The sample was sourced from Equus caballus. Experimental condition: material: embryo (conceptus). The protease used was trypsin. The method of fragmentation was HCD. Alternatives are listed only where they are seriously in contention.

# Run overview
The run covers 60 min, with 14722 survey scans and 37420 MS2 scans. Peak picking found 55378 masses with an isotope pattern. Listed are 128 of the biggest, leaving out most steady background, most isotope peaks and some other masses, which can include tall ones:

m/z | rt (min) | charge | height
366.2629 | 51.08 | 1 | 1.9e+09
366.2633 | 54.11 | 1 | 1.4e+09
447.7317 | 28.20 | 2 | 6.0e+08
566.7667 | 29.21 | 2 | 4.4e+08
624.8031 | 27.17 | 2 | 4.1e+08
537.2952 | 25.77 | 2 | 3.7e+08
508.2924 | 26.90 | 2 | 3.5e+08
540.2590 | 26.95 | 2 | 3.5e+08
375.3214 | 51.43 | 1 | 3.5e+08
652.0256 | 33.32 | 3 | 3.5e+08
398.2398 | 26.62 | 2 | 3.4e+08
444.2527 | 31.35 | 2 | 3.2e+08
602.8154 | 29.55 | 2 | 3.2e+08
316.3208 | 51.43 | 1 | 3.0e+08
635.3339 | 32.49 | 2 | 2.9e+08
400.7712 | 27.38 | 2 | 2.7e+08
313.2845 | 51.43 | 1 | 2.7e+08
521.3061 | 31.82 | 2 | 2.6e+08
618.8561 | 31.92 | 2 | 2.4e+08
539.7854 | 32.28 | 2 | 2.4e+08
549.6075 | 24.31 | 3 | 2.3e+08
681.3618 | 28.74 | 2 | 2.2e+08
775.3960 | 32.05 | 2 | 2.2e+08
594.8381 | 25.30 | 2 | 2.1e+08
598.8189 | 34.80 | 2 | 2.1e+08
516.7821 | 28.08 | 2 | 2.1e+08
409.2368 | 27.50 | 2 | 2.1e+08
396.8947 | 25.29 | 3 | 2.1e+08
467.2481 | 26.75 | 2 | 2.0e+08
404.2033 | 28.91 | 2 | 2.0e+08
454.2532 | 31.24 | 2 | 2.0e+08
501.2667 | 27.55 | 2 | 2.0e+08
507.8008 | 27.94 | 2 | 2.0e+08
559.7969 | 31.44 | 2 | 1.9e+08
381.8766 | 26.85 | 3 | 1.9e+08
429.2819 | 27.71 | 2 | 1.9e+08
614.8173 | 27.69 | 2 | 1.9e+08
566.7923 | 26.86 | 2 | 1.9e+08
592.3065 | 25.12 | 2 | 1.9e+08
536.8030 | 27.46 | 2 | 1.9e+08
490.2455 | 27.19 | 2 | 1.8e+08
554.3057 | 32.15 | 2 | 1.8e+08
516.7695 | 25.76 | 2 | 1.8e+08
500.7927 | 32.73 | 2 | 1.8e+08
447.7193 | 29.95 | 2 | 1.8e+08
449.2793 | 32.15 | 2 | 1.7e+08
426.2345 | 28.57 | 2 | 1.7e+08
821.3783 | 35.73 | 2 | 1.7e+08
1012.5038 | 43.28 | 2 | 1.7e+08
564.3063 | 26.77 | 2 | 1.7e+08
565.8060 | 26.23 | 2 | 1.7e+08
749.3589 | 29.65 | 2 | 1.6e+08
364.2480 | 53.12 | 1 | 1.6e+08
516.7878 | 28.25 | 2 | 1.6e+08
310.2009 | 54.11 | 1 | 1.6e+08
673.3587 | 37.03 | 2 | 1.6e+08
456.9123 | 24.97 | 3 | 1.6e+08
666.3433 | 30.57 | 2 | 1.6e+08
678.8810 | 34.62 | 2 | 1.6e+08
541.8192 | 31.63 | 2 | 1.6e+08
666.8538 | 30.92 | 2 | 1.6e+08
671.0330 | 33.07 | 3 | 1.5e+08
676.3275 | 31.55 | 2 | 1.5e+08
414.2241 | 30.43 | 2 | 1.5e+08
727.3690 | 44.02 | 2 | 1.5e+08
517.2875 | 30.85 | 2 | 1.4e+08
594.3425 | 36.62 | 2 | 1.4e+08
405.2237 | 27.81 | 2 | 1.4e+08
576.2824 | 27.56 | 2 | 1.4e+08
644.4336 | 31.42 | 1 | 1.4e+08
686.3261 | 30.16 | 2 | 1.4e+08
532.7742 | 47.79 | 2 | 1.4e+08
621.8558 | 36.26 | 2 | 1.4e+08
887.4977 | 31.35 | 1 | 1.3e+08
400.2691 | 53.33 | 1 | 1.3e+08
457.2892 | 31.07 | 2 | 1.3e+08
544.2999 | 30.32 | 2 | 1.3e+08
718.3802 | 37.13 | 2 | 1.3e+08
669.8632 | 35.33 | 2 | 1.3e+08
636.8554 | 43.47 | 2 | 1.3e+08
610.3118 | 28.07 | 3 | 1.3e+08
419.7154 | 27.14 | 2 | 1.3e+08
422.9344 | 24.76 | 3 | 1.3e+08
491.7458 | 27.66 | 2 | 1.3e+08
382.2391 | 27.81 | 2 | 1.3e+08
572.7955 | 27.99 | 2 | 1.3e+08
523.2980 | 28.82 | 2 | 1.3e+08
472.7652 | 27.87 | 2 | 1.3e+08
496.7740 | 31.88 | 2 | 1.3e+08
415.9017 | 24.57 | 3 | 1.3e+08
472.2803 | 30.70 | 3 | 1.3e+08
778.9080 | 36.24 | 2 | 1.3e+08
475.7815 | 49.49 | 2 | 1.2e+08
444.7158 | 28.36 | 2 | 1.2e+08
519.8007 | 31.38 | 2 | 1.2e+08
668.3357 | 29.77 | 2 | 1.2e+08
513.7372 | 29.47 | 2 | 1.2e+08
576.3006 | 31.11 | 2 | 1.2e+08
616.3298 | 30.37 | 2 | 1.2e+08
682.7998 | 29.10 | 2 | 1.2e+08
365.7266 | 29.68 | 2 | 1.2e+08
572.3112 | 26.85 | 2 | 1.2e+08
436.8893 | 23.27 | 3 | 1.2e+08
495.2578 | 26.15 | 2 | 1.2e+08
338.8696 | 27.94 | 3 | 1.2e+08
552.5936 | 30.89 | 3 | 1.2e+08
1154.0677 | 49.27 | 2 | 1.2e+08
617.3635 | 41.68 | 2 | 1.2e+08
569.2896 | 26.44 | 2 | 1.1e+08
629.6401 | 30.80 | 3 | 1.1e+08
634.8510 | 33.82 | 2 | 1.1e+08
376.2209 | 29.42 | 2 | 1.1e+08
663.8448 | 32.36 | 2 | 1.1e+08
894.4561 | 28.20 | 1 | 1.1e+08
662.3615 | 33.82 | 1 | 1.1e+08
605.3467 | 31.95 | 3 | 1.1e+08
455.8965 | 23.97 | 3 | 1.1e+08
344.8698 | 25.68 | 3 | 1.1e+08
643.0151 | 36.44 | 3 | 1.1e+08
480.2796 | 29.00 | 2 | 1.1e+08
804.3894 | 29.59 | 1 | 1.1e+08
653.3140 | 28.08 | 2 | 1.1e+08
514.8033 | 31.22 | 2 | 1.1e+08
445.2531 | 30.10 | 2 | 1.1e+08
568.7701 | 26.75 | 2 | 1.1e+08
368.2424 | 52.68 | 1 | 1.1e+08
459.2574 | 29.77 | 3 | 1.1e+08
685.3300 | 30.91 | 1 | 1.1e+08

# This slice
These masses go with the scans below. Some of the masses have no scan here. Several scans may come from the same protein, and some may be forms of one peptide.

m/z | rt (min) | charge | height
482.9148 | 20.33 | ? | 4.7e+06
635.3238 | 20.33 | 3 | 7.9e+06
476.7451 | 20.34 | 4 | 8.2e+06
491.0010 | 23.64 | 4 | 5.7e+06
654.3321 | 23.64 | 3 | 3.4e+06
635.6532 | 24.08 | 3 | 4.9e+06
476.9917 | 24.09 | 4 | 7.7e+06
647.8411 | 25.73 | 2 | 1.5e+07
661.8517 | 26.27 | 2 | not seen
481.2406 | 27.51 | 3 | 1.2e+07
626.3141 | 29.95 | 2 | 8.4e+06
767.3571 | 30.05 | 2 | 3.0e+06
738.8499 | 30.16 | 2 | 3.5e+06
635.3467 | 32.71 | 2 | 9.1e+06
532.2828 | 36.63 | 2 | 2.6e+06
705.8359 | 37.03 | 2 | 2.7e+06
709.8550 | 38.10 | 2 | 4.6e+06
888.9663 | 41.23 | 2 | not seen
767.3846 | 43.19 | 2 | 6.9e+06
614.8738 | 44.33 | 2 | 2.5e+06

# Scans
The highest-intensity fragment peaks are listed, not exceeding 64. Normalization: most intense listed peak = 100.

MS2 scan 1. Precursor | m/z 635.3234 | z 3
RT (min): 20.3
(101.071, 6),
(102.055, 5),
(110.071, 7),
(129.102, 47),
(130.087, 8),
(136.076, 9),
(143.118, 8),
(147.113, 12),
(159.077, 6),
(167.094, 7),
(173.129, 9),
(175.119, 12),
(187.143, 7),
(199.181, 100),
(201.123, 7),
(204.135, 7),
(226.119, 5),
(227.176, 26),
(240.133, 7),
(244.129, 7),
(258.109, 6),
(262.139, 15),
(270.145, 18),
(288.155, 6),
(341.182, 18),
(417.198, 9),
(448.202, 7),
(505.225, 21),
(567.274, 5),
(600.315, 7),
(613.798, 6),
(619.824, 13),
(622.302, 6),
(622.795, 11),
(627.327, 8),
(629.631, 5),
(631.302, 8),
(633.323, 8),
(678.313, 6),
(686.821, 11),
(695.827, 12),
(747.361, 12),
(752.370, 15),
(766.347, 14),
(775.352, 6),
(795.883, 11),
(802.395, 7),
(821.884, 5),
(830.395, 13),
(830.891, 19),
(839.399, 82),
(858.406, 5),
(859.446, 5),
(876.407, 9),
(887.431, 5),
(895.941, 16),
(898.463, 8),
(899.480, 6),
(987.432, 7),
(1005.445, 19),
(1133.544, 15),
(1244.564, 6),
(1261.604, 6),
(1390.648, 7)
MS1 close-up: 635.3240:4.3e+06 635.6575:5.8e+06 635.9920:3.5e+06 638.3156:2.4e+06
Rank 1: IISSIEQKEENKGGEDK
Est. probability: 99%
Peak identities:
mz,ion
147.11,y1
262.14,y2
448.20,y4
505.23,y5
633.32,y6
747.36,y7
876.41,y8
1005.45,y9
1133.54,y10
567.27,y10^2+
1261.60,y11
631.30,y11^2+
1390.65,y12
695.83,y12^2+
752.37,y13^2+
795.88,y14^2+
839.40,y15^2+
895.94,y16^2+
227.18,b2
129.10,y1-H2O
130.09,y1-NH3
244.13,y2-H2O
858.41,y8-H2O
987.43,y9-H2O
1244.56,y11-NH3
622.30,y11-H2O^2+
622.80,y11-NH3^2+
686.82,y12-H2O^2+
830.40,y15-H2O^2+
830.89,y15-NH3^2+
887.43,y16-NH3^2+
627.33,b11-H2O^2+
199.18,a2
173.13,IS-CO internal
201.12,IS internal
258.11,EQ internal
270.15,ISS-H2O internal
288.16,ISS internal
417.20,SSIE internal
101.07,Imm-Q
102.06,Imm-E

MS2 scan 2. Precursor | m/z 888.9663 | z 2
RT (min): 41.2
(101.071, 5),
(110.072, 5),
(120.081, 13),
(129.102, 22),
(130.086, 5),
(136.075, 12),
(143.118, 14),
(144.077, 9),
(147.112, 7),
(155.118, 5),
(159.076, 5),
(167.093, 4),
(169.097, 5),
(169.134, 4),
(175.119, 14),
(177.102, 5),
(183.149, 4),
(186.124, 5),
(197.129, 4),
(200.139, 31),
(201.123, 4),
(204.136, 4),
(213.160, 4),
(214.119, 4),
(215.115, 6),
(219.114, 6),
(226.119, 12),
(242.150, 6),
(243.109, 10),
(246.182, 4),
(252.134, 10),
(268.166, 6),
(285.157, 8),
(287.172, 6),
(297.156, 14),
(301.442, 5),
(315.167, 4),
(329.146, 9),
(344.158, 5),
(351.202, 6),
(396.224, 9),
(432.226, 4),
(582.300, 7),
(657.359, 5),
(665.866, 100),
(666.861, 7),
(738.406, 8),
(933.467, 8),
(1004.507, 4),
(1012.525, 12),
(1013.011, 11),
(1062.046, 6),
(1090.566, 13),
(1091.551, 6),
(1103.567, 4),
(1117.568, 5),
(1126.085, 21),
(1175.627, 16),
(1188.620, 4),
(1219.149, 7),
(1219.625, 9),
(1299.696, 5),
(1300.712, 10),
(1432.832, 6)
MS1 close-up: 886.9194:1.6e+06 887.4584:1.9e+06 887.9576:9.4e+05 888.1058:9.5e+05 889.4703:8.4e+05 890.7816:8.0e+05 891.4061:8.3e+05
Rank 1: AFIDPLGLPDRPFYR
Est. probability: 25%
Alternative assignments: VAPGAALSD(cam)LSPAPSGPGR (20%)
More than one peptide fits the precursor and some of the fragments.
Peak identities, taking the likeliest candidate:
mz,ion
175.12,y1
582.30,y4
738.41,y5
665.87,y11^2+
219.11,b2
657.36,b6
933.47,y7-NH3
1103.57,y9-NH3
268.17,PLG internal
120.08,Imm-F
136.08,Imm-Y

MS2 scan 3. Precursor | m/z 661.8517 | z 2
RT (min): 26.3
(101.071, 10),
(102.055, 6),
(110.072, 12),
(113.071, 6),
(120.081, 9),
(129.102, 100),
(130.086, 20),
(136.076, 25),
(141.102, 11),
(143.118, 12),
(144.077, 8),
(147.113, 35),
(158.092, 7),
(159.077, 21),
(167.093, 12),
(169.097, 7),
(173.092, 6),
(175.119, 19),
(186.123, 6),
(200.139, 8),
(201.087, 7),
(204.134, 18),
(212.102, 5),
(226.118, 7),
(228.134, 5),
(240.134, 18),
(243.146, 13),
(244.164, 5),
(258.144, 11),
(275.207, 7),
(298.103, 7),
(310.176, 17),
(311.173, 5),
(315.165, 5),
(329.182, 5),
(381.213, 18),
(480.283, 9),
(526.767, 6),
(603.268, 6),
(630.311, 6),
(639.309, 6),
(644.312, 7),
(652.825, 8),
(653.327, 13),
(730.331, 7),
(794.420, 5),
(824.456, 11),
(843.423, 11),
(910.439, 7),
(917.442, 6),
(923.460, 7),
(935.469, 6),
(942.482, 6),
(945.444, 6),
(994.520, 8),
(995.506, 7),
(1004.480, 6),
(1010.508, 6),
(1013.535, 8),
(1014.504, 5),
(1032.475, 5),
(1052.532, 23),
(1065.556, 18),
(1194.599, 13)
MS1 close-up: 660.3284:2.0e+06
Rank 1: KEAAENSLVAYK
Est. probability: 99%
Peak identities:
mz,ion
147.11,y1
310.18,y2
381.21,y3
480.28,y4
994.52,y9
1065.56,y10
1194.60,y11
258.14,b2
329.18,b3
730.33,b7
843.42,b8
942.48,b9
1013.54,b10
129.10,y1-H2O
130.09,y1-NH3
240.13,b2-H2O
311.17,b3-H2O
995.51,b10-H2O
315.17,NSL internal
102.06,Imm-E
136.08,Imm-Y

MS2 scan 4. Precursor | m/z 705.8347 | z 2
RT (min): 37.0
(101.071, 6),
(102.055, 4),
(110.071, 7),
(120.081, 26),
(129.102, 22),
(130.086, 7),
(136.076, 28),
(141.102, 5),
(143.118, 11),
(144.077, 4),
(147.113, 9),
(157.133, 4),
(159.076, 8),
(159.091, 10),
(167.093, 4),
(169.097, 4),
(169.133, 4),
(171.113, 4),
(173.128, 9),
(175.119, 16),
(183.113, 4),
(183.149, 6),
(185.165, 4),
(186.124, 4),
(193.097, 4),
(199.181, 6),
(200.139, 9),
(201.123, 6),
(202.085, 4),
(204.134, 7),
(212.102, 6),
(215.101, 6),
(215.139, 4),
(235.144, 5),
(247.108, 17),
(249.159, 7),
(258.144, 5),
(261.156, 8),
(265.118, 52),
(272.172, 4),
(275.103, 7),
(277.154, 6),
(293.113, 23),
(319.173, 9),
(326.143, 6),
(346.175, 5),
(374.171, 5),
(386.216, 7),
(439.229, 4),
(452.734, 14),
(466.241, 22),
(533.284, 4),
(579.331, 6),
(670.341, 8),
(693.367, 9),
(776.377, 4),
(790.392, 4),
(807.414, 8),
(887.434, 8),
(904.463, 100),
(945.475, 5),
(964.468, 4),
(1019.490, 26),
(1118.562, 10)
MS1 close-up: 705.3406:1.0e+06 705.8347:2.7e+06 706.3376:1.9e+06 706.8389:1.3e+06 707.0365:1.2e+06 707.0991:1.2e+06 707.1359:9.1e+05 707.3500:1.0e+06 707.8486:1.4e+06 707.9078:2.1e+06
Rank 1: EYVDPNNIFGSR
Est. probability: 99%
Peak identities:
mz,ion
175.12,y1
319.17,y3
466.24,y4
579.33,y5
693.37,y6
807.41,y7
904.46,y8
452.73,y8^2+
1019.49,y9
1118.56,y10
293.11,b2
887.43,y8-NH3
275.10,b2-H2O
374.17,b3-H2O
102.06,a1
265.12,a2
212.10,PN internal
215.10,VD internal
326.14,PNN internal
439.23,PNNI internal
120.08,Imm-F
136.08,Imm-Y

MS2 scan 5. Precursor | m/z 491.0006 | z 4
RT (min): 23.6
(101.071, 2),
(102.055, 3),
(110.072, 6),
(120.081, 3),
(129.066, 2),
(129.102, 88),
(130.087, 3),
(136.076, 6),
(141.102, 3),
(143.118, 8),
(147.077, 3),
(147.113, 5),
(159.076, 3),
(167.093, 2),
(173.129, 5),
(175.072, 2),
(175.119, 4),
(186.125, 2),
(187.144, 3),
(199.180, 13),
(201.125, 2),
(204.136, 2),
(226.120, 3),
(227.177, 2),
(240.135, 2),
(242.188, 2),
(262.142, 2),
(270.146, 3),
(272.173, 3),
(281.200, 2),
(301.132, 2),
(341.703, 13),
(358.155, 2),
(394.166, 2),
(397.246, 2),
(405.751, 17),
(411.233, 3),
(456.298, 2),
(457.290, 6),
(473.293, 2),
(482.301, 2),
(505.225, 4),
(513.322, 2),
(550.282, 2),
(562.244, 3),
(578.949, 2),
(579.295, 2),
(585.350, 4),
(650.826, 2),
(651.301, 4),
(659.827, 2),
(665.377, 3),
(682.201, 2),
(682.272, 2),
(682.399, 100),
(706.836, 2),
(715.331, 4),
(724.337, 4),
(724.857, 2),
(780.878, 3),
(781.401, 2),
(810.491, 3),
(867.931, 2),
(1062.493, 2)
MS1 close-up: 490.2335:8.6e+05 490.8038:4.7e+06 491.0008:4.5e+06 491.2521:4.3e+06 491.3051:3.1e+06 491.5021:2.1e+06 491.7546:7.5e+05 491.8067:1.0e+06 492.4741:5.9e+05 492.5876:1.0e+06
Rank 1: none found

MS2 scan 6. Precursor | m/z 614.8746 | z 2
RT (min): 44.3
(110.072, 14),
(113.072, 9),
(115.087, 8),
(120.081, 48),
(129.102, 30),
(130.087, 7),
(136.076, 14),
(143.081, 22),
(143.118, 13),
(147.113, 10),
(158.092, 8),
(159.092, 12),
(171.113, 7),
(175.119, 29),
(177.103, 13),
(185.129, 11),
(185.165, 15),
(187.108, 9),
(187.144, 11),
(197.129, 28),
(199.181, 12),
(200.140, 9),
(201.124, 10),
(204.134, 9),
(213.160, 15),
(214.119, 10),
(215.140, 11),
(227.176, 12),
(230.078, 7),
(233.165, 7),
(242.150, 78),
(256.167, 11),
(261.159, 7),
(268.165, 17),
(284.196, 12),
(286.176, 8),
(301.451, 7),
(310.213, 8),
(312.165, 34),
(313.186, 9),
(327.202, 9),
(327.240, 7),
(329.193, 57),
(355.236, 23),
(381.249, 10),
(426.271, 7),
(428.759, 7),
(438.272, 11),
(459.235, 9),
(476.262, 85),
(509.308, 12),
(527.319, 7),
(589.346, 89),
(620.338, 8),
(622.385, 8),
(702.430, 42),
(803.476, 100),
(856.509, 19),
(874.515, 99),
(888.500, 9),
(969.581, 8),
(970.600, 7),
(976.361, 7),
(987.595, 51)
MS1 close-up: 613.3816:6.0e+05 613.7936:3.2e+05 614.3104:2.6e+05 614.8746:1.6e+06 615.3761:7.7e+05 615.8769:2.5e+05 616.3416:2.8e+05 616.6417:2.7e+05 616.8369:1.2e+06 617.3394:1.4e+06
Rank 1: AAVLATLLFPGR
Est. probability: 99%
Peak identities:
mz,ion
175.12,y1
329.19,y3
476.26,y4
589.35,y5
702.43,y6
803.48,y7
874.52,y8
987.60,y9
143.08,b2
242.15,b3
355.24,b4
426.27,b5
527.32,b6
158.09,y1-NH3
312.17,y3-NH3
459.24,y4-NH3
856.51,y8-H2O
428.76,y8-H2O^2+
969.58,y9-H2O
509.31,b6-H2O
115.09,a2
327.24,a4
143.12,AV-CO internal
171.11,AV internal
185.13,LA internal
185.17,VL-CO internal
187.14,TL-CO internal
197.13,TL-H2O internal
199.18,LL-CO internal
213.16,VL internal
215.14,TL internal
227.18,LL internal
233.17,LF-CO internal
261.16,LF internal
268.17,LAT-H2O internal
284.20,AVL internal
286.18,LAT internal
120.08,Imm-F

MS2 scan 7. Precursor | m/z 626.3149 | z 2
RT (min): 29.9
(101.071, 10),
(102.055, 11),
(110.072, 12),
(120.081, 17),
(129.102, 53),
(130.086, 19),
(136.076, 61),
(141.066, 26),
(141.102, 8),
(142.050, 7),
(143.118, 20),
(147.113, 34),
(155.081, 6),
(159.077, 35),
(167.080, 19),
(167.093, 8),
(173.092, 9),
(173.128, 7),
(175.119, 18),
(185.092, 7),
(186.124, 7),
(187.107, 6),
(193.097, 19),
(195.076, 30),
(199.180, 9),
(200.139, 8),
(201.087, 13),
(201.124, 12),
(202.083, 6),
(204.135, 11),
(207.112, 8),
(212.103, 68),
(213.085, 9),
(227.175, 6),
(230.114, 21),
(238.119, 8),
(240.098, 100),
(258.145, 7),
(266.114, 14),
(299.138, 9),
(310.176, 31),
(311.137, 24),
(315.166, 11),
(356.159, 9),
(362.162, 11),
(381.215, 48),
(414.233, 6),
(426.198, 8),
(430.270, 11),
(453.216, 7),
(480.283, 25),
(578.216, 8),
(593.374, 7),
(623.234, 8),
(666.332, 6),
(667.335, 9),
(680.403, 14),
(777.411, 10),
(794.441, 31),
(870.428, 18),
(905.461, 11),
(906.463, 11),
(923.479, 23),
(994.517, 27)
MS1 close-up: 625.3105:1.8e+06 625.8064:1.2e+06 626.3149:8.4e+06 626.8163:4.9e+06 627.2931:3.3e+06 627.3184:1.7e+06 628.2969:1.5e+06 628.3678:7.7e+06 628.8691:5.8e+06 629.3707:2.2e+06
Against scan 3, the neutral mass is about 71.07 Da lighter. The peaks in common include that scan's y1, y2, y3, y4 and y9.
Rank 1: E(cam)AAENSLVAYK
Est. probability: 50%
Alternative assignments: (cam)-EAAENSLVAYK (15%)
The fragments leave the site open.
Peak identities, taking the likeliest candidate:
mz,ion
147.11,y1
310.18,y2
381.22,y3
480.28,y4
593.37,y5
680.40,y6
794.44,y7
923.48,y8
994.52,y9
129.10,y1-H2O
130.09,y1-NH3
777.41,y7-NH3
905.46,y8-H2O
906.46,y8-NH3
240.10,b2-H2O
311.14,b3-H2O
159.08,a1
230.11,a2
173.09,AE-CO internal
173.13,SL-CO internal
201.09,AE internal
201.12,SL internal
202.08,NS internal
315.17,NSL internal
414.23,NSLV internal
102.06,Imm-E
136.08,Imm-Y

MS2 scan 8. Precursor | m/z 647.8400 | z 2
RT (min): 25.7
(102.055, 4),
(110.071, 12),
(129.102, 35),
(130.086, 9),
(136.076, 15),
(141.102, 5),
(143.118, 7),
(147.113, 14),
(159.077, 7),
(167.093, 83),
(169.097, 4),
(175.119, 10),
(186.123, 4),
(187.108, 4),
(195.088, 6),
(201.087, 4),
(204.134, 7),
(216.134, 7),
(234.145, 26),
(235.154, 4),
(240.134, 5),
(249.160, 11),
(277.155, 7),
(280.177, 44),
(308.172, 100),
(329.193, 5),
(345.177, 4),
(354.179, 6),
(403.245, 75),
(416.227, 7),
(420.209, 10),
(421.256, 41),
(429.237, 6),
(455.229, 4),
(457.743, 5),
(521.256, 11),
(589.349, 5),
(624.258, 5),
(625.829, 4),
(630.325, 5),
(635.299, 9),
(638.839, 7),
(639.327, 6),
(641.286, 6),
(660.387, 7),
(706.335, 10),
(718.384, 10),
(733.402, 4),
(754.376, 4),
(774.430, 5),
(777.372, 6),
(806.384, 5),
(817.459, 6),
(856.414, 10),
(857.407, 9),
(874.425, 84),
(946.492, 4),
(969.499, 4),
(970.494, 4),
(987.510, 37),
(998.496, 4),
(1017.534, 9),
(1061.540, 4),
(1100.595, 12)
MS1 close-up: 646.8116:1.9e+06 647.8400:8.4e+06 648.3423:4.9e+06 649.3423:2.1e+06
Rank 1: H(cam)LIPAANTGESK
Est. probability: 50%
Alternative assignments: (cam)-HLIPAANTGESK (40%)
The fragments leave the site open.
Peak identities, taking the likeliest candidate:
mz,ion
147.11,y1
234.15,y2
420.21,y4
521.26,y5
635.30,y6
706.34,y7
777.37,y8
874.43,y9
987.51,y10
1100.60,y11
308.17,b2
421.26,b3
589.35,b5
660.39,b6
774.43,b7
1061.54,b10
129.10,y1-H2O
130.09,y1-NH3
216.13,y2-H2O
345.18,y3-H2O
856.41,y9-H2O
857.41,y9-NH3
969.50,y10-H2O
970.49,y10-NH3
403.25,b3-H2O
429.24,b8-H2O^2+
457.74,b9-H2O^2+
167.09,a1
280.18,a2
638.84,parent-H2O^2+
639.33,parent-NH3^2+
141.10,PA-CO internal
159.08,TG internal
169.10,PA internal
240.13,PAA internal
354.18,PAAN internal
102.06,Imm-E
110.07,Imm-H

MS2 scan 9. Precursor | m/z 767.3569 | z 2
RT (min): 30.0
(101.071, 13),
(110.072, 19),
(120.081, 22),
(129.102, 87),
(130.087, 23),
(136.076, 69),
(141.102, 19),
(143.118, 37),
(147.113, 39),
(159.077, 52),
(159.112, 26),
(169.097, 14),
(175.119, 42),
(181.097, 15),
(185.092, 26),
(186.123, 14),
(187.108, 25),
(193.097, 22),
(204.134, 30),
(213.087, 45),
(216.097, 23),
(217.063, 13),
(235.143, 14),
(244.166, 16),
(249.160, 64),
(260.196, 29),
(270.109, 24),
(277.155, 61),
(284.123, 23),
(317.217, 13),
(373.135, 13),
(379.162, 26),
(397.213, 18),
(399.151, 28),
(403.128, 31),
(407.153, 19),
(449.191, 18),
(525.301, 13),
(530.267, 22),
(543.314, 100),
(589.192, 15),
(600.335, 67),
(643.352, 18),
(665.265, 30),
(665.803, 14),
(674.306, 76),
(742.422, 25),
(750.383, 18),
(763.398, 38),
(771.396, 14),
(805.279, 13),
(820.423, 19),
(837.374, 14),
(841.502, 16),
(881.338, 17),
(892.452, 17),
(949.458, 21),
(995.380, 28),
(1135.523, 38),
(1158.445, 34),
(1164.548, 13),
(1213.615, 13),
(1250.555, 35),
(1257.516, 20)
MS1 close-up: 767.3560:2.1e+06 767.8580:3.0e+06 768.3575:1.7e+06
Rank 1: VSPDGEE(cam)GYPGELK
Est. probability: 45%
Alternative assignments: VSPDGE(cam)EGYPGELK (15%); VSPDGEEGYPGE(cam)LK (10%)
The fragments leave the site open.
Peak identities, taking the likeliest candidate:
mz,ion
147.11,y1
260.20,y2
543.31,y5
763.40,y7
949.46,y8
1135.52,y10
1250.56,y11
674.31,y12^2+
187.11,b2
129.10,y1-H2O
130.09,y1-NH3
525.30,y5-H2O
169.10,b2-H2O
159.11,a2
270.11,PDG internal
284.12,PGE internal
373.14,GEE(cam) internal
399.15,PDGE internal
407.15,E(cam)GY internal
136.08,Imm-Y

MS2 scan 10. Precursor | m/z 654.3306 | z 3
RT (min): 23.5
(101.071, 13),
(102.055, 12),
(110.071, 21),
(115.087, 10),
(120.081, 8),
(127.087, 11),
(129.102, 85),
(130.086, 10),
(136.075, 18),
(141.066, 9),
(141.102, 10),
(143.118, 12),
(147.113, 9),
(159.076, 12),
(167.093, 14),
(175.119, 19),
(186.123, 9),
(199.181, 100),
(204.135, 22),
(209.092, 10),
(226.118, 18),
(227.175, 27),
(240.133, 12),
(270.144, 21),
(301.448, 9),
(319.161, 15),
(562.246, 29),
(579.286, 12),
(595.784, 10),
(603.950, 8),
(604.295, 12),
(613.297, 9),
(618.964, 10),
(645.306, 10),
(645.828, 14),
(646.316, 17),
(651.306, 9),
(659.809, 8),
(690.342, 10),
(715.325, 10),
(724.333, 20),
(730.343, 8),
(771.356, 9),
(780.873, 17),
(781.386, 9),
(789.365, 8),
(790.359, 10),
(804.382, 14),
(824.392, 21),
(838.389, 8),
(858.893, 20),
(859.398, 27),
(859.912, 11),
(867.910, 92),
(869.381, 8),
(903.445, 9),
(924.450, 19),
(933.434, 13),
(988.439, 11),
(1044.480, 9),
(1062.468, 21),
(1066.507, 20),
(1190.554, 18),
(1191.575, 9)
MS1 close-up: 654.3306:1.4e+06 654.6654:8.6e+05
Relative to scan 1, the neutral mass is about 57.02 Da heavier. The peaks in common include scan 1's b2 and y1. Shifted by that mass: scan 1's y2 to 319.16, y5 to 562.25, y6 to 690.34, y7 to 804.38, y8 to 933.43.
Rank 1: IISSIEQKEENKGGED(cam)K
Est. probability: 70%
Peak identities:
mz,ion
147.11,y1
319.16,y2
562.25,y5
690.34,y6
804.38,y7
933.43,y8
1062.47,y9
1190.55,y10
595.78,y10^2+
659.81,y11^2+
724.33,y12^2+
780.87,y13^2+
824.39,y14^2+
867.91,y15^2+
924.45,y16^2+
227.18,b2
129.10,y1-H2O
130.09,y1-NH3
651.31,y11-NH3^2+
715.33,y12-H2O^2+
859.40,y15-NH3^2+
199.18,a2
186.12,KG internal
101.07,Imm-Q
102.06,Imm-E

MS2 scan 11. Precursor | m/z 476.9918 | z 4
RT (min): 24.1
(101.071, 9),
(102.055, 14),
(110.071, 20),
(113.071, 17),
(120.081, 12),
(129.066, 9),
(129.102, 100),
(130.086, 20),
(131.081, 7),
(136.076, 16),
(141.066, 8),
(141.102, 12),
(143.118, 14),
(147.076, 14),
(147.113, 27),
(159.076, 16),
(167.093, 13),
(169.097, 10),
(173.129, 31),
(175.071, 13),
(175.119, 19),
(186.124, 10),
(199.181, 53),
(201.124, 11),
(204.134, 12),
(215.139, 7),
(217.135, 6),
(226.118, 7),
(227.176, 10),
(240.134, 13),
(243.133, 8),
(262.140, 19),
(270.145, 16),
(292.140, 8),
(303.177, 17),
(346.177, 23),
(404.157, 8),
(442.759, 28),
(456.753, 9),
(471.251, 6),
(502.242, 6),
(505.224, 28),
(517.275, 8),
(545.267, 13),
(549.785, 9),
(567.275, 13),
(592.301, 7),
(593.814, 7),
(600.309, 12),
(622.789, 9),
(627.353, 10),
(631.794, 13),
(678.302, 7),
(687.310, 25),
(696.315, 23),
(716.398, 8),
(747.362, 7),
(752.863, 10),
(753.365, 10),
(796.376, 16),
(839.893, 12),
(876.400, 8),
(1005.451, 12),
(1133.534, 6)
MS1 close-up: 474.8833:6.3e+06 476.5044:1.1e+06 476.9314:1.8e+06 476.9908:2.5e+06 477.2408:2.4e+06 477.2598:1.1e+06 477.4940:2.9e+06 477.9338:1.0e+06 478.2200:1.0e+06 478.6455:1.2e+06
Against scan 1, this peptide measures about 0.99 Da heavier. Shared peaks include that scan's y1, y2, y5, y7, y8, y9, y10 and y10^2+. Moved by the same mass, divided by the ion's charge: scan 1's y11^2+ to 631.79, y12^2+ to 696.32, y13^2+ to 752.86, y14^2+ to 796.38, y15^2+ to 839.89.
Rank 1: IISSIEQ(deam)KEENKGGEDK
Est. probability: 99%
Peak identities:
mz,ion
147.11,y1
262.14,y2
505.22,y5
747.36,y7
876.40,y8
1005.45,y9
1133.53,y10
567.28,y10^2+
631.79,y11^2+
696.32,y12^2+
752.86,y13^2+
502.24,y13^3+
796.38,y14^2+
839.89,y15^2+
227.18,b2
129.10,y1-H2O
130.09,y1-NH3
622.79,y11-H2O^2+
687.31,y12-H2O^2+
199.18,a2
102.06,Imm-E
753.37,y13^2+ iso1

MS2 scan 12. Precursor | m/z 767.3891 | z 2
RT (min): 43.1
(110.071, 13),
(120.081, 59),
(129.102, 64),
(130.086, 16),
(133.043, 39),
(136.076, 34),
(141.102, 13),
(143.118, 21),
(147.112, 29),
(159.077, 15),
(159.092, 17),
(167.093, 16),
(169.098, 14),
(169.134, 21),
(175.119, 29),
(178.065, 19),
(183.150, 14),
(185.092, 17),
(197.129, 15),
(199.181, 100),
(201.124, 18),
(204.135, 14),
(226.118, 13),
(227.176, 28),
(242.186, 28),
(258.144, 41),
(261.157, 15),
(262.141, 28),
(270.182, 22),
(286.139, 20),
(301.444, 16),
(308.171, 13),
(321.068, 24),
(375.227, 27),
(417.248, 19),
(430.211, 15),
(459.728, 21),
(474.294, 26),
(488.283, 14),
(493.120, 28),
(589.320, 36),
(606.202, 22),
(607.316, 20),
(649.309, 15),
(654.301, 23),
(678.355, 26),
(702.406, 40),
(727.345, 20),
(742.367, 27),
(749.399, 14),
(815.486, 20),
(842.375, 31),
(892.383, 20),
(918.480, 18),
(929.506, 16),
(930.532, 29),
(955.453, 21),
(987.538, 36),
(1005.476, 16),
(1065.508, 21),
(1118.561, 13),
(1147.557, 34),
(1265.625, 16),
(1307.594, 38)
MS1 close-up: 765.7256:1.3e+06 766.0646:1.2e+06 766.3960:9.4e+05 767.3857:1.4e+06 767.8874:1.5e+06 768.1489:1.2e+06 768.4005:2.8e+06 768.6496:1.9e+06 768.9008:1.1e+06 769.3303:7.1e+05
Rank 1: LIC(cam)C(cam)D(cam)ILDVLDK
Est. probability: 90%
Peak identities:
mz,ion
147.11,y1
262.14,y2
375.23,y3
474.29,y4
589.32,y5
702.41,y6
815.49,y7
987.54,y8
1147.56,y9
1307.59,y10
654.30,y10^2+
227.18,b2
129.10,y1-H2O
130.09,y1-NH3
199.18,a2
493.12,C(cam)C(cam)D(cam) internal
606.20,IC(cam)C(cam)D(cam) internal
133.04,Imm-C(cam)

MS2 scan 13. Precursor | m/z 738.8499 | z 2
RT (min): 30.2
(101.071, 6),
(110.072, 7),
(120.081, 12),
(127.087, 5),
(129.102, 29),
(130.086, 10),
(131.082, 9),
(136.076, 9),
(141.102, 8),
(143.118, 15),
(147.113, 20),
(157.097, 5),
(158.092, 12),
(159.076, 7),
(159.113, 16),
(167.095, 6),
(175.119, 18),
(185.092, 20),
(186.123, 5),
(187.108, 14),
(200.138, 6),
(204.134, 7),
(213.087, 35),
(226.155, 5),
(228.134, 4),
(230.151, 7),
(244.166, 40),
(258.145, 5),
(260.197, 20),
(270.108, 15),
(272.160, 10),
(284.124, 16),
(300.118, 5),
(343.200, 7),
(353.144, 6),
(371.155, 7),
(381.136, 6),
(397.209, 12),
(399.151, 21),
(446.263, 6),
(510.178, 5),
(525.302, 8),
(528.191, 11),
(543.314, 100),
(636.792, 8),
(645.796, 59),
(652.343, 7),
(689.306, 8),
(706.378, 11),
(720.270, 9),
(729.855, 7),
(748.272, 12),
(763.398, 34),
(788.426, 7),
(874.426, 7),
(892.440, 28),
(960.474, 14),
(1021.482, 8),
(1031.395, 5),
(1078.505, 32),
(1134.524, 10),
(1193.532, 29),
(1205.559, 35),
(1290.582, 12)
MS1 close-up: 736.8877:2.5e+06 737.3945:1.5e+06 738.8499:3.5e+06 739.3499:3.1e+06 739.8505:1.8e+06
Rank 1: VSPDGEEGYPGELK
Est. probability: 90%
Peak identities:
mz,ion
147.11,y1
260.20,y2
446.26,y4
543.31,y5
706.38,y6
763.40,y7
892.44,y8
1021.48,y9
1078.51,y10
1193.53,y11
1290.58,y12
645.80,y12^2+
689.31,y13^2+
187.11,b2
129.10,y1-H2O
130.09,y1-NH3
525.30,y5-H2O
874.43,y8-H2O
636.79,y12-H2O^2+
159.11,a2
157.10,SP-CO internal
185.09,SP internal
213.09,PD internal
270.11,PDG internal
284.12,PGE internal
300.12,SPD internal
397.21,PGEL internal
399.15,PDGE internal
528.19,PDGEE internal
136.08,Imm-Y

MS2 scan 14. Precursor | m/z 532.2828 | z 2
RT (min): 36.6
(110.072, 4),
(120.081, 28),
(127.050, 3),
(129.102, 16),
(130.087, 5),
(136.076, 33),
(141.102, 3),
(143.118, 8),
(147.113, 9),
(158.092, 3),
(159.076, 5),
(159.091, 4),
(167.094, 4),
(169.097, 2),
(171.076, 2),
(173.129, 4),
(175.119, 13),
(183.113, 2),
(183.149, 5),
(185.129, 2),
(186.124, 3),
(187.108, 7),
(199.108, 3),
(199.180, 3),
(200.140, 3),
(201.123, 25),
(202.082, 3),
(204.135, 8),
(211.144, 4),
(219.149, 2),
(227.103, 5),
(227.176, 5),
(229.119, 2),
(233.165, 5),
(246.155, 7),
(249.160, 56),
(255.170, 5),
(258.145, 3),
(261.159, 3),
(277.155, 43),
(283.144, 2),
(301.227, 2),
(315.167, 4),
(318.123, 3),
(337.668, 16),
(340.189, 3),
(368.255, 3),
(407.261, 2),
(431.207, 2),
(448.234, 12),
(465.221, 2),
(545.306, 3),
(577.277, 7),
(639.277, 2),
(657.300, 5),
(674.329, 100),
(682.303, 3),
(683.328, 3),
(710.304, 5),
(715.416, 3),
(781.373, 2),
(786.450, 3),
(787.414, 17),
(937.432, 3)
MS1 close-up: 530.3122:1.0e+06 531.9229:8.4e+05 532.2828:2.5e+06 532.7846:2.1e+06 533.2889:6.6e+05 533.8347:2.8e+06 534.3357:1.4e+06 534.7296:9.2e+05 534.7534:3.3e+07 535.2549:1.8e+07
Rank 1: YLIPELC(cam)R
Est. probability: 99%
Peak identities:
mz,ion
175.12,y1
448.23,y3
577.28,y4
674.33,y5
337.67,y5^2+
787.41,y6
277.16,b2
158.09,y1-NH3
318.12,y2-NH3
431.21,y3-NH3
657.30,y5-NH3
249.16,a2
183.15,IP-CO internal
199.11,PE-CO internal
199.18,LI-CO internal
211.14,IP internal
227.10,PE internal
227.18,LI internal
340.19,IPE internal
136.08,Imm-Y

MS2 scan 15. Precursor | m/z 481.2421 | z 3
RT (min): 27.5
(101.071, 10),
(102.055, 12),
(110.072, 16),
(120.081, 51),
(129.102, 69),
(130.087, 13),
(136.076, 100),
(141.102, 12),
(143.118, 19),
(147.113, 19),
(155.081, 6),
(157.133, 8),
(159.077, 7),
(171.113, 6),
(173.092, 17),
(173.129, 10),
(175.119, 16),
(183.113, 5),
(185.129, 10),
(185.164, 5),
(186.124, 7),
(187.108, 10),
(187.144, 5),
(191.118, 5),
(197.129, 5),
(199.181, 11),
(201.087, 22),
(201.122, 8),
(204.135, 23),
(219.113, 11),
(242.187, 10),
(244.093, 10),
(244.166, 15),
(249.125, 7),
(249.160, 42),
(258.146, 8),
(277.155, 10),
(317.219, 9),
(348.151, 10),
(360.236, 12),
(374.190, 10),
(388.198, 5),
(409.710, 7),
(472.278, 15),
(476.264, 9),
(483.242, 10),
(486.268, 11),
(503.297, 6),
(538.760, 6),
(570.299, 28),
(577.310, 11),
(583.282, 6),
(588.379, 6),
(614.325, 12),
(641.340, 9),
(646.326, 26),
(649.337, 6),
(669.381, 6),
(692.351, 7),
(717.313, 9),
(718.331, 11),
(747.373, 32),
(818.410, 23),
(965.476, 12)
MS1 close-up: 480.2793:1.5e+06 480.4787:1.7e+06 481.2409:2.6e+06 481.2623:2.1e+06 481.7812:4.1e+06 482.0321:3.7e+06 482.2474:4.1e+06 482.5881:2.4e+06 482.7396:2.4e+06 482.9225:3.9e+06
Rank 1: YLAEFATGND(cam)RK
Est. probability: 50%
Peak identities:
mz,ion
147.11,y1
646.33,y5
747.37,y6
374.19,y6^2+
818.41,y7
409.71,y7^2+
965.48,y8
483.24,y8^2+
583.28,y10^2+
277.16,b2
129.10,y1-H2O
130.09,y1-NH3
538.76,y9-H2O^2+
249.16,a2
102.06,Imm-E
120.08,Imm-F
136.08,Imm-Y

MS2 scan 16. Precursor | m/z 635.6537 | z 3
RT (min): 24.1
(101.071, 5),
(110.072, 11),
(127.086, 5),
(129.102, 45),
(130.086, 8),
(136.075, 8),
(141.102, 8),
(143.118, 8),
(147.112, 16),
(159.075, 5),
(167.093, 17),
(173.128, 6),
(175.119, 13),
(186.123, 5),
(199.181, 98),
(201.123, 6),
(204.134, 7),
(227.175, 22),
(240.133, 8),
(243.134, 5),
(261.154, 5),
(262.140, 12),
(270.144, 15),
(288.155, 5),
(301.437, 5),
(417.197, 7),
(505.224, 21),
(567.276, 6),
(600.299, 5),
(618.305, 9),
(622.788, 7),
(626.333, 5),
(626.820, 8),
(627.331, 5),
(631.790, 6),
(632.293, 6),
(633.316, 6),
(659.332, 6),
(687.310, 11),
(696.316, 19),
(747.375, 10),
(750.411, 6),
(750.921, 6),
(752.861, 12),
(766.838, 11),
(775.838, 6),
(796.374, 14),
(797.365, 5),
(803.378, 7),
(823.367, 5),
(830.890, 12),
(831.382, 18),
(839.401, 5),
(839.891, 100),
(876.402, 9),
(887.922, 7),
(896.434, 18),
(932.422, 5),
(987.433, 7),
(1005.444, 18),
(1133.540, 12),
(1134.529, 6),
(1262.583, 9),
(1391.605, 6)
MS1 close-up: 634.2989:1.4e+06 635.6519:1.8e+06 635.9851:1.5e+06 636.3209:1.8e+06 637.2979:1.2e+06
The same neutral mass as scan 11, at another charge and at about the same time. The peaks in common include that scan's y9, y10, y10^2+, y11^2+, y12^2+, y13^2+, y14^2+ and y15^2+.
Rank 1: IISSIEQ(deam)KEENKGGEDK
Est. probability: 99%
Peak identities:
mz,ion
147.11,y1
262.14,y2
505.22,y5
633.32,y6
876.40,y8
1005.44,y9
1133.54,y10
567.28,y10^2+
1262.58,y11
631.79,y11^2+
696.32,y12^2+
752.86,y13^2+
796.37,y14^2+
839.89,y15^2+
896.43,y16^2+
227.18,b2
129.10,y1-H2O
130.09,y1-NH3
987.43,y9-H2O
622.79,y11-H2O^2+
687.31,y12-H2O^2+
830.89,y15-H2O^2+
831.38,y15-NH3^2+
887.92,y16-NH3^2+
199.18,a2
173.13,IS-CO internal
186.12,KG internal
201.12,IS internal
243.13,IE internal
270.14,ISS-H2O internal
288.16,ISS internal
417.20,SSIE internal
632.29,y11^2+ iso1

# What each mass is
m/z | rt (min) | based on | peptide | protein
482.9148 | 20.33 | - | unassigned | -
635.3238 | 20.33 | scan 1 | IISSIEQKEENKGGEDK | YWHAE
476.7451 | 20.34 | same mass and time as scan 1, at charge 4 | IISSIEQKEENKGGEDK | YWHAE
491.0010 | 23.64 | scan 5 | unassigned | -
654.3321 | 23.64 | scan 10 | IISSIEQKEENKGGED(cam)K (uncertain) | YWHAE, if the peptide is right
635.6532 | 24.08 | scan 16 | IISSIEQ(deam)KEENKGGEDK | YWHAE
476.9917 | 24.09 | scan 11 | IISSIEQ(deam)KEENKGGEDK | YWHAE
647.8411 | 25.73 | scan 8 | H(cam)LIPAANTGESK (site uncertain) | YWHAE
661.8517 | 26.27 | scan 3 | KEAAENSLVAYK | YWHAE
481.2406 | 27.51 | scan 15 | YLAEFATGND(cam)RK (uncertain) | YWHAE, if the peptide is right
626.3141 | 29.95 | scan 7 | E(cam)AAENSLVAYK (uncertain) | YWHAE, if the peptide is right
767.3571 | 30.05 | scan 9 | VSPDGEE(cam)GYPGELK (only a guess) | GALM, if the peptide is right
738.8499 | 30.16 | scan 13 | VSPDGEEGYPGELK | GALM
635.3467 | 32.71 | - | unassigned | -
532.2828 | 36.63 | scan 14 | YLIPELC(cam)R | APIP
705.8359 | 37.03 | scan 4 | EYVDPNNIFGSR | AGPS
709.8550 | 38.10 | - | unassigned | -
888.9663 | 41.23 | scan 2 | AFIDPLGLPDRPFYR (only a guess) | FOLH1, if the peptide is right
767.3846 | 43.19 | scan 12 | LIC(cam)C(cam)D(cam)ILDVLDK | YWHAE
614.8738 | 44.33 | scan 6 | AAVLATLLFPGR | APIP

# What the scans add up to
- Scans 1, 3, 8, 11, 12 and 16: 4 peptides of 14-3-3 protein epsilon (YWHAE, F6XA04). These scans cover residues 54-70, 87-110 and 134-145 of its 247 residues. Scans 7, 10 and 15 may belong here too.
- Scans 6 and 14: 2 peptides of Methylthioribulose-1-phosphate dehydratase (APIP, A0A9L0RFT4). These scans cover residues 93-100 and 187-198 of its 309 residues.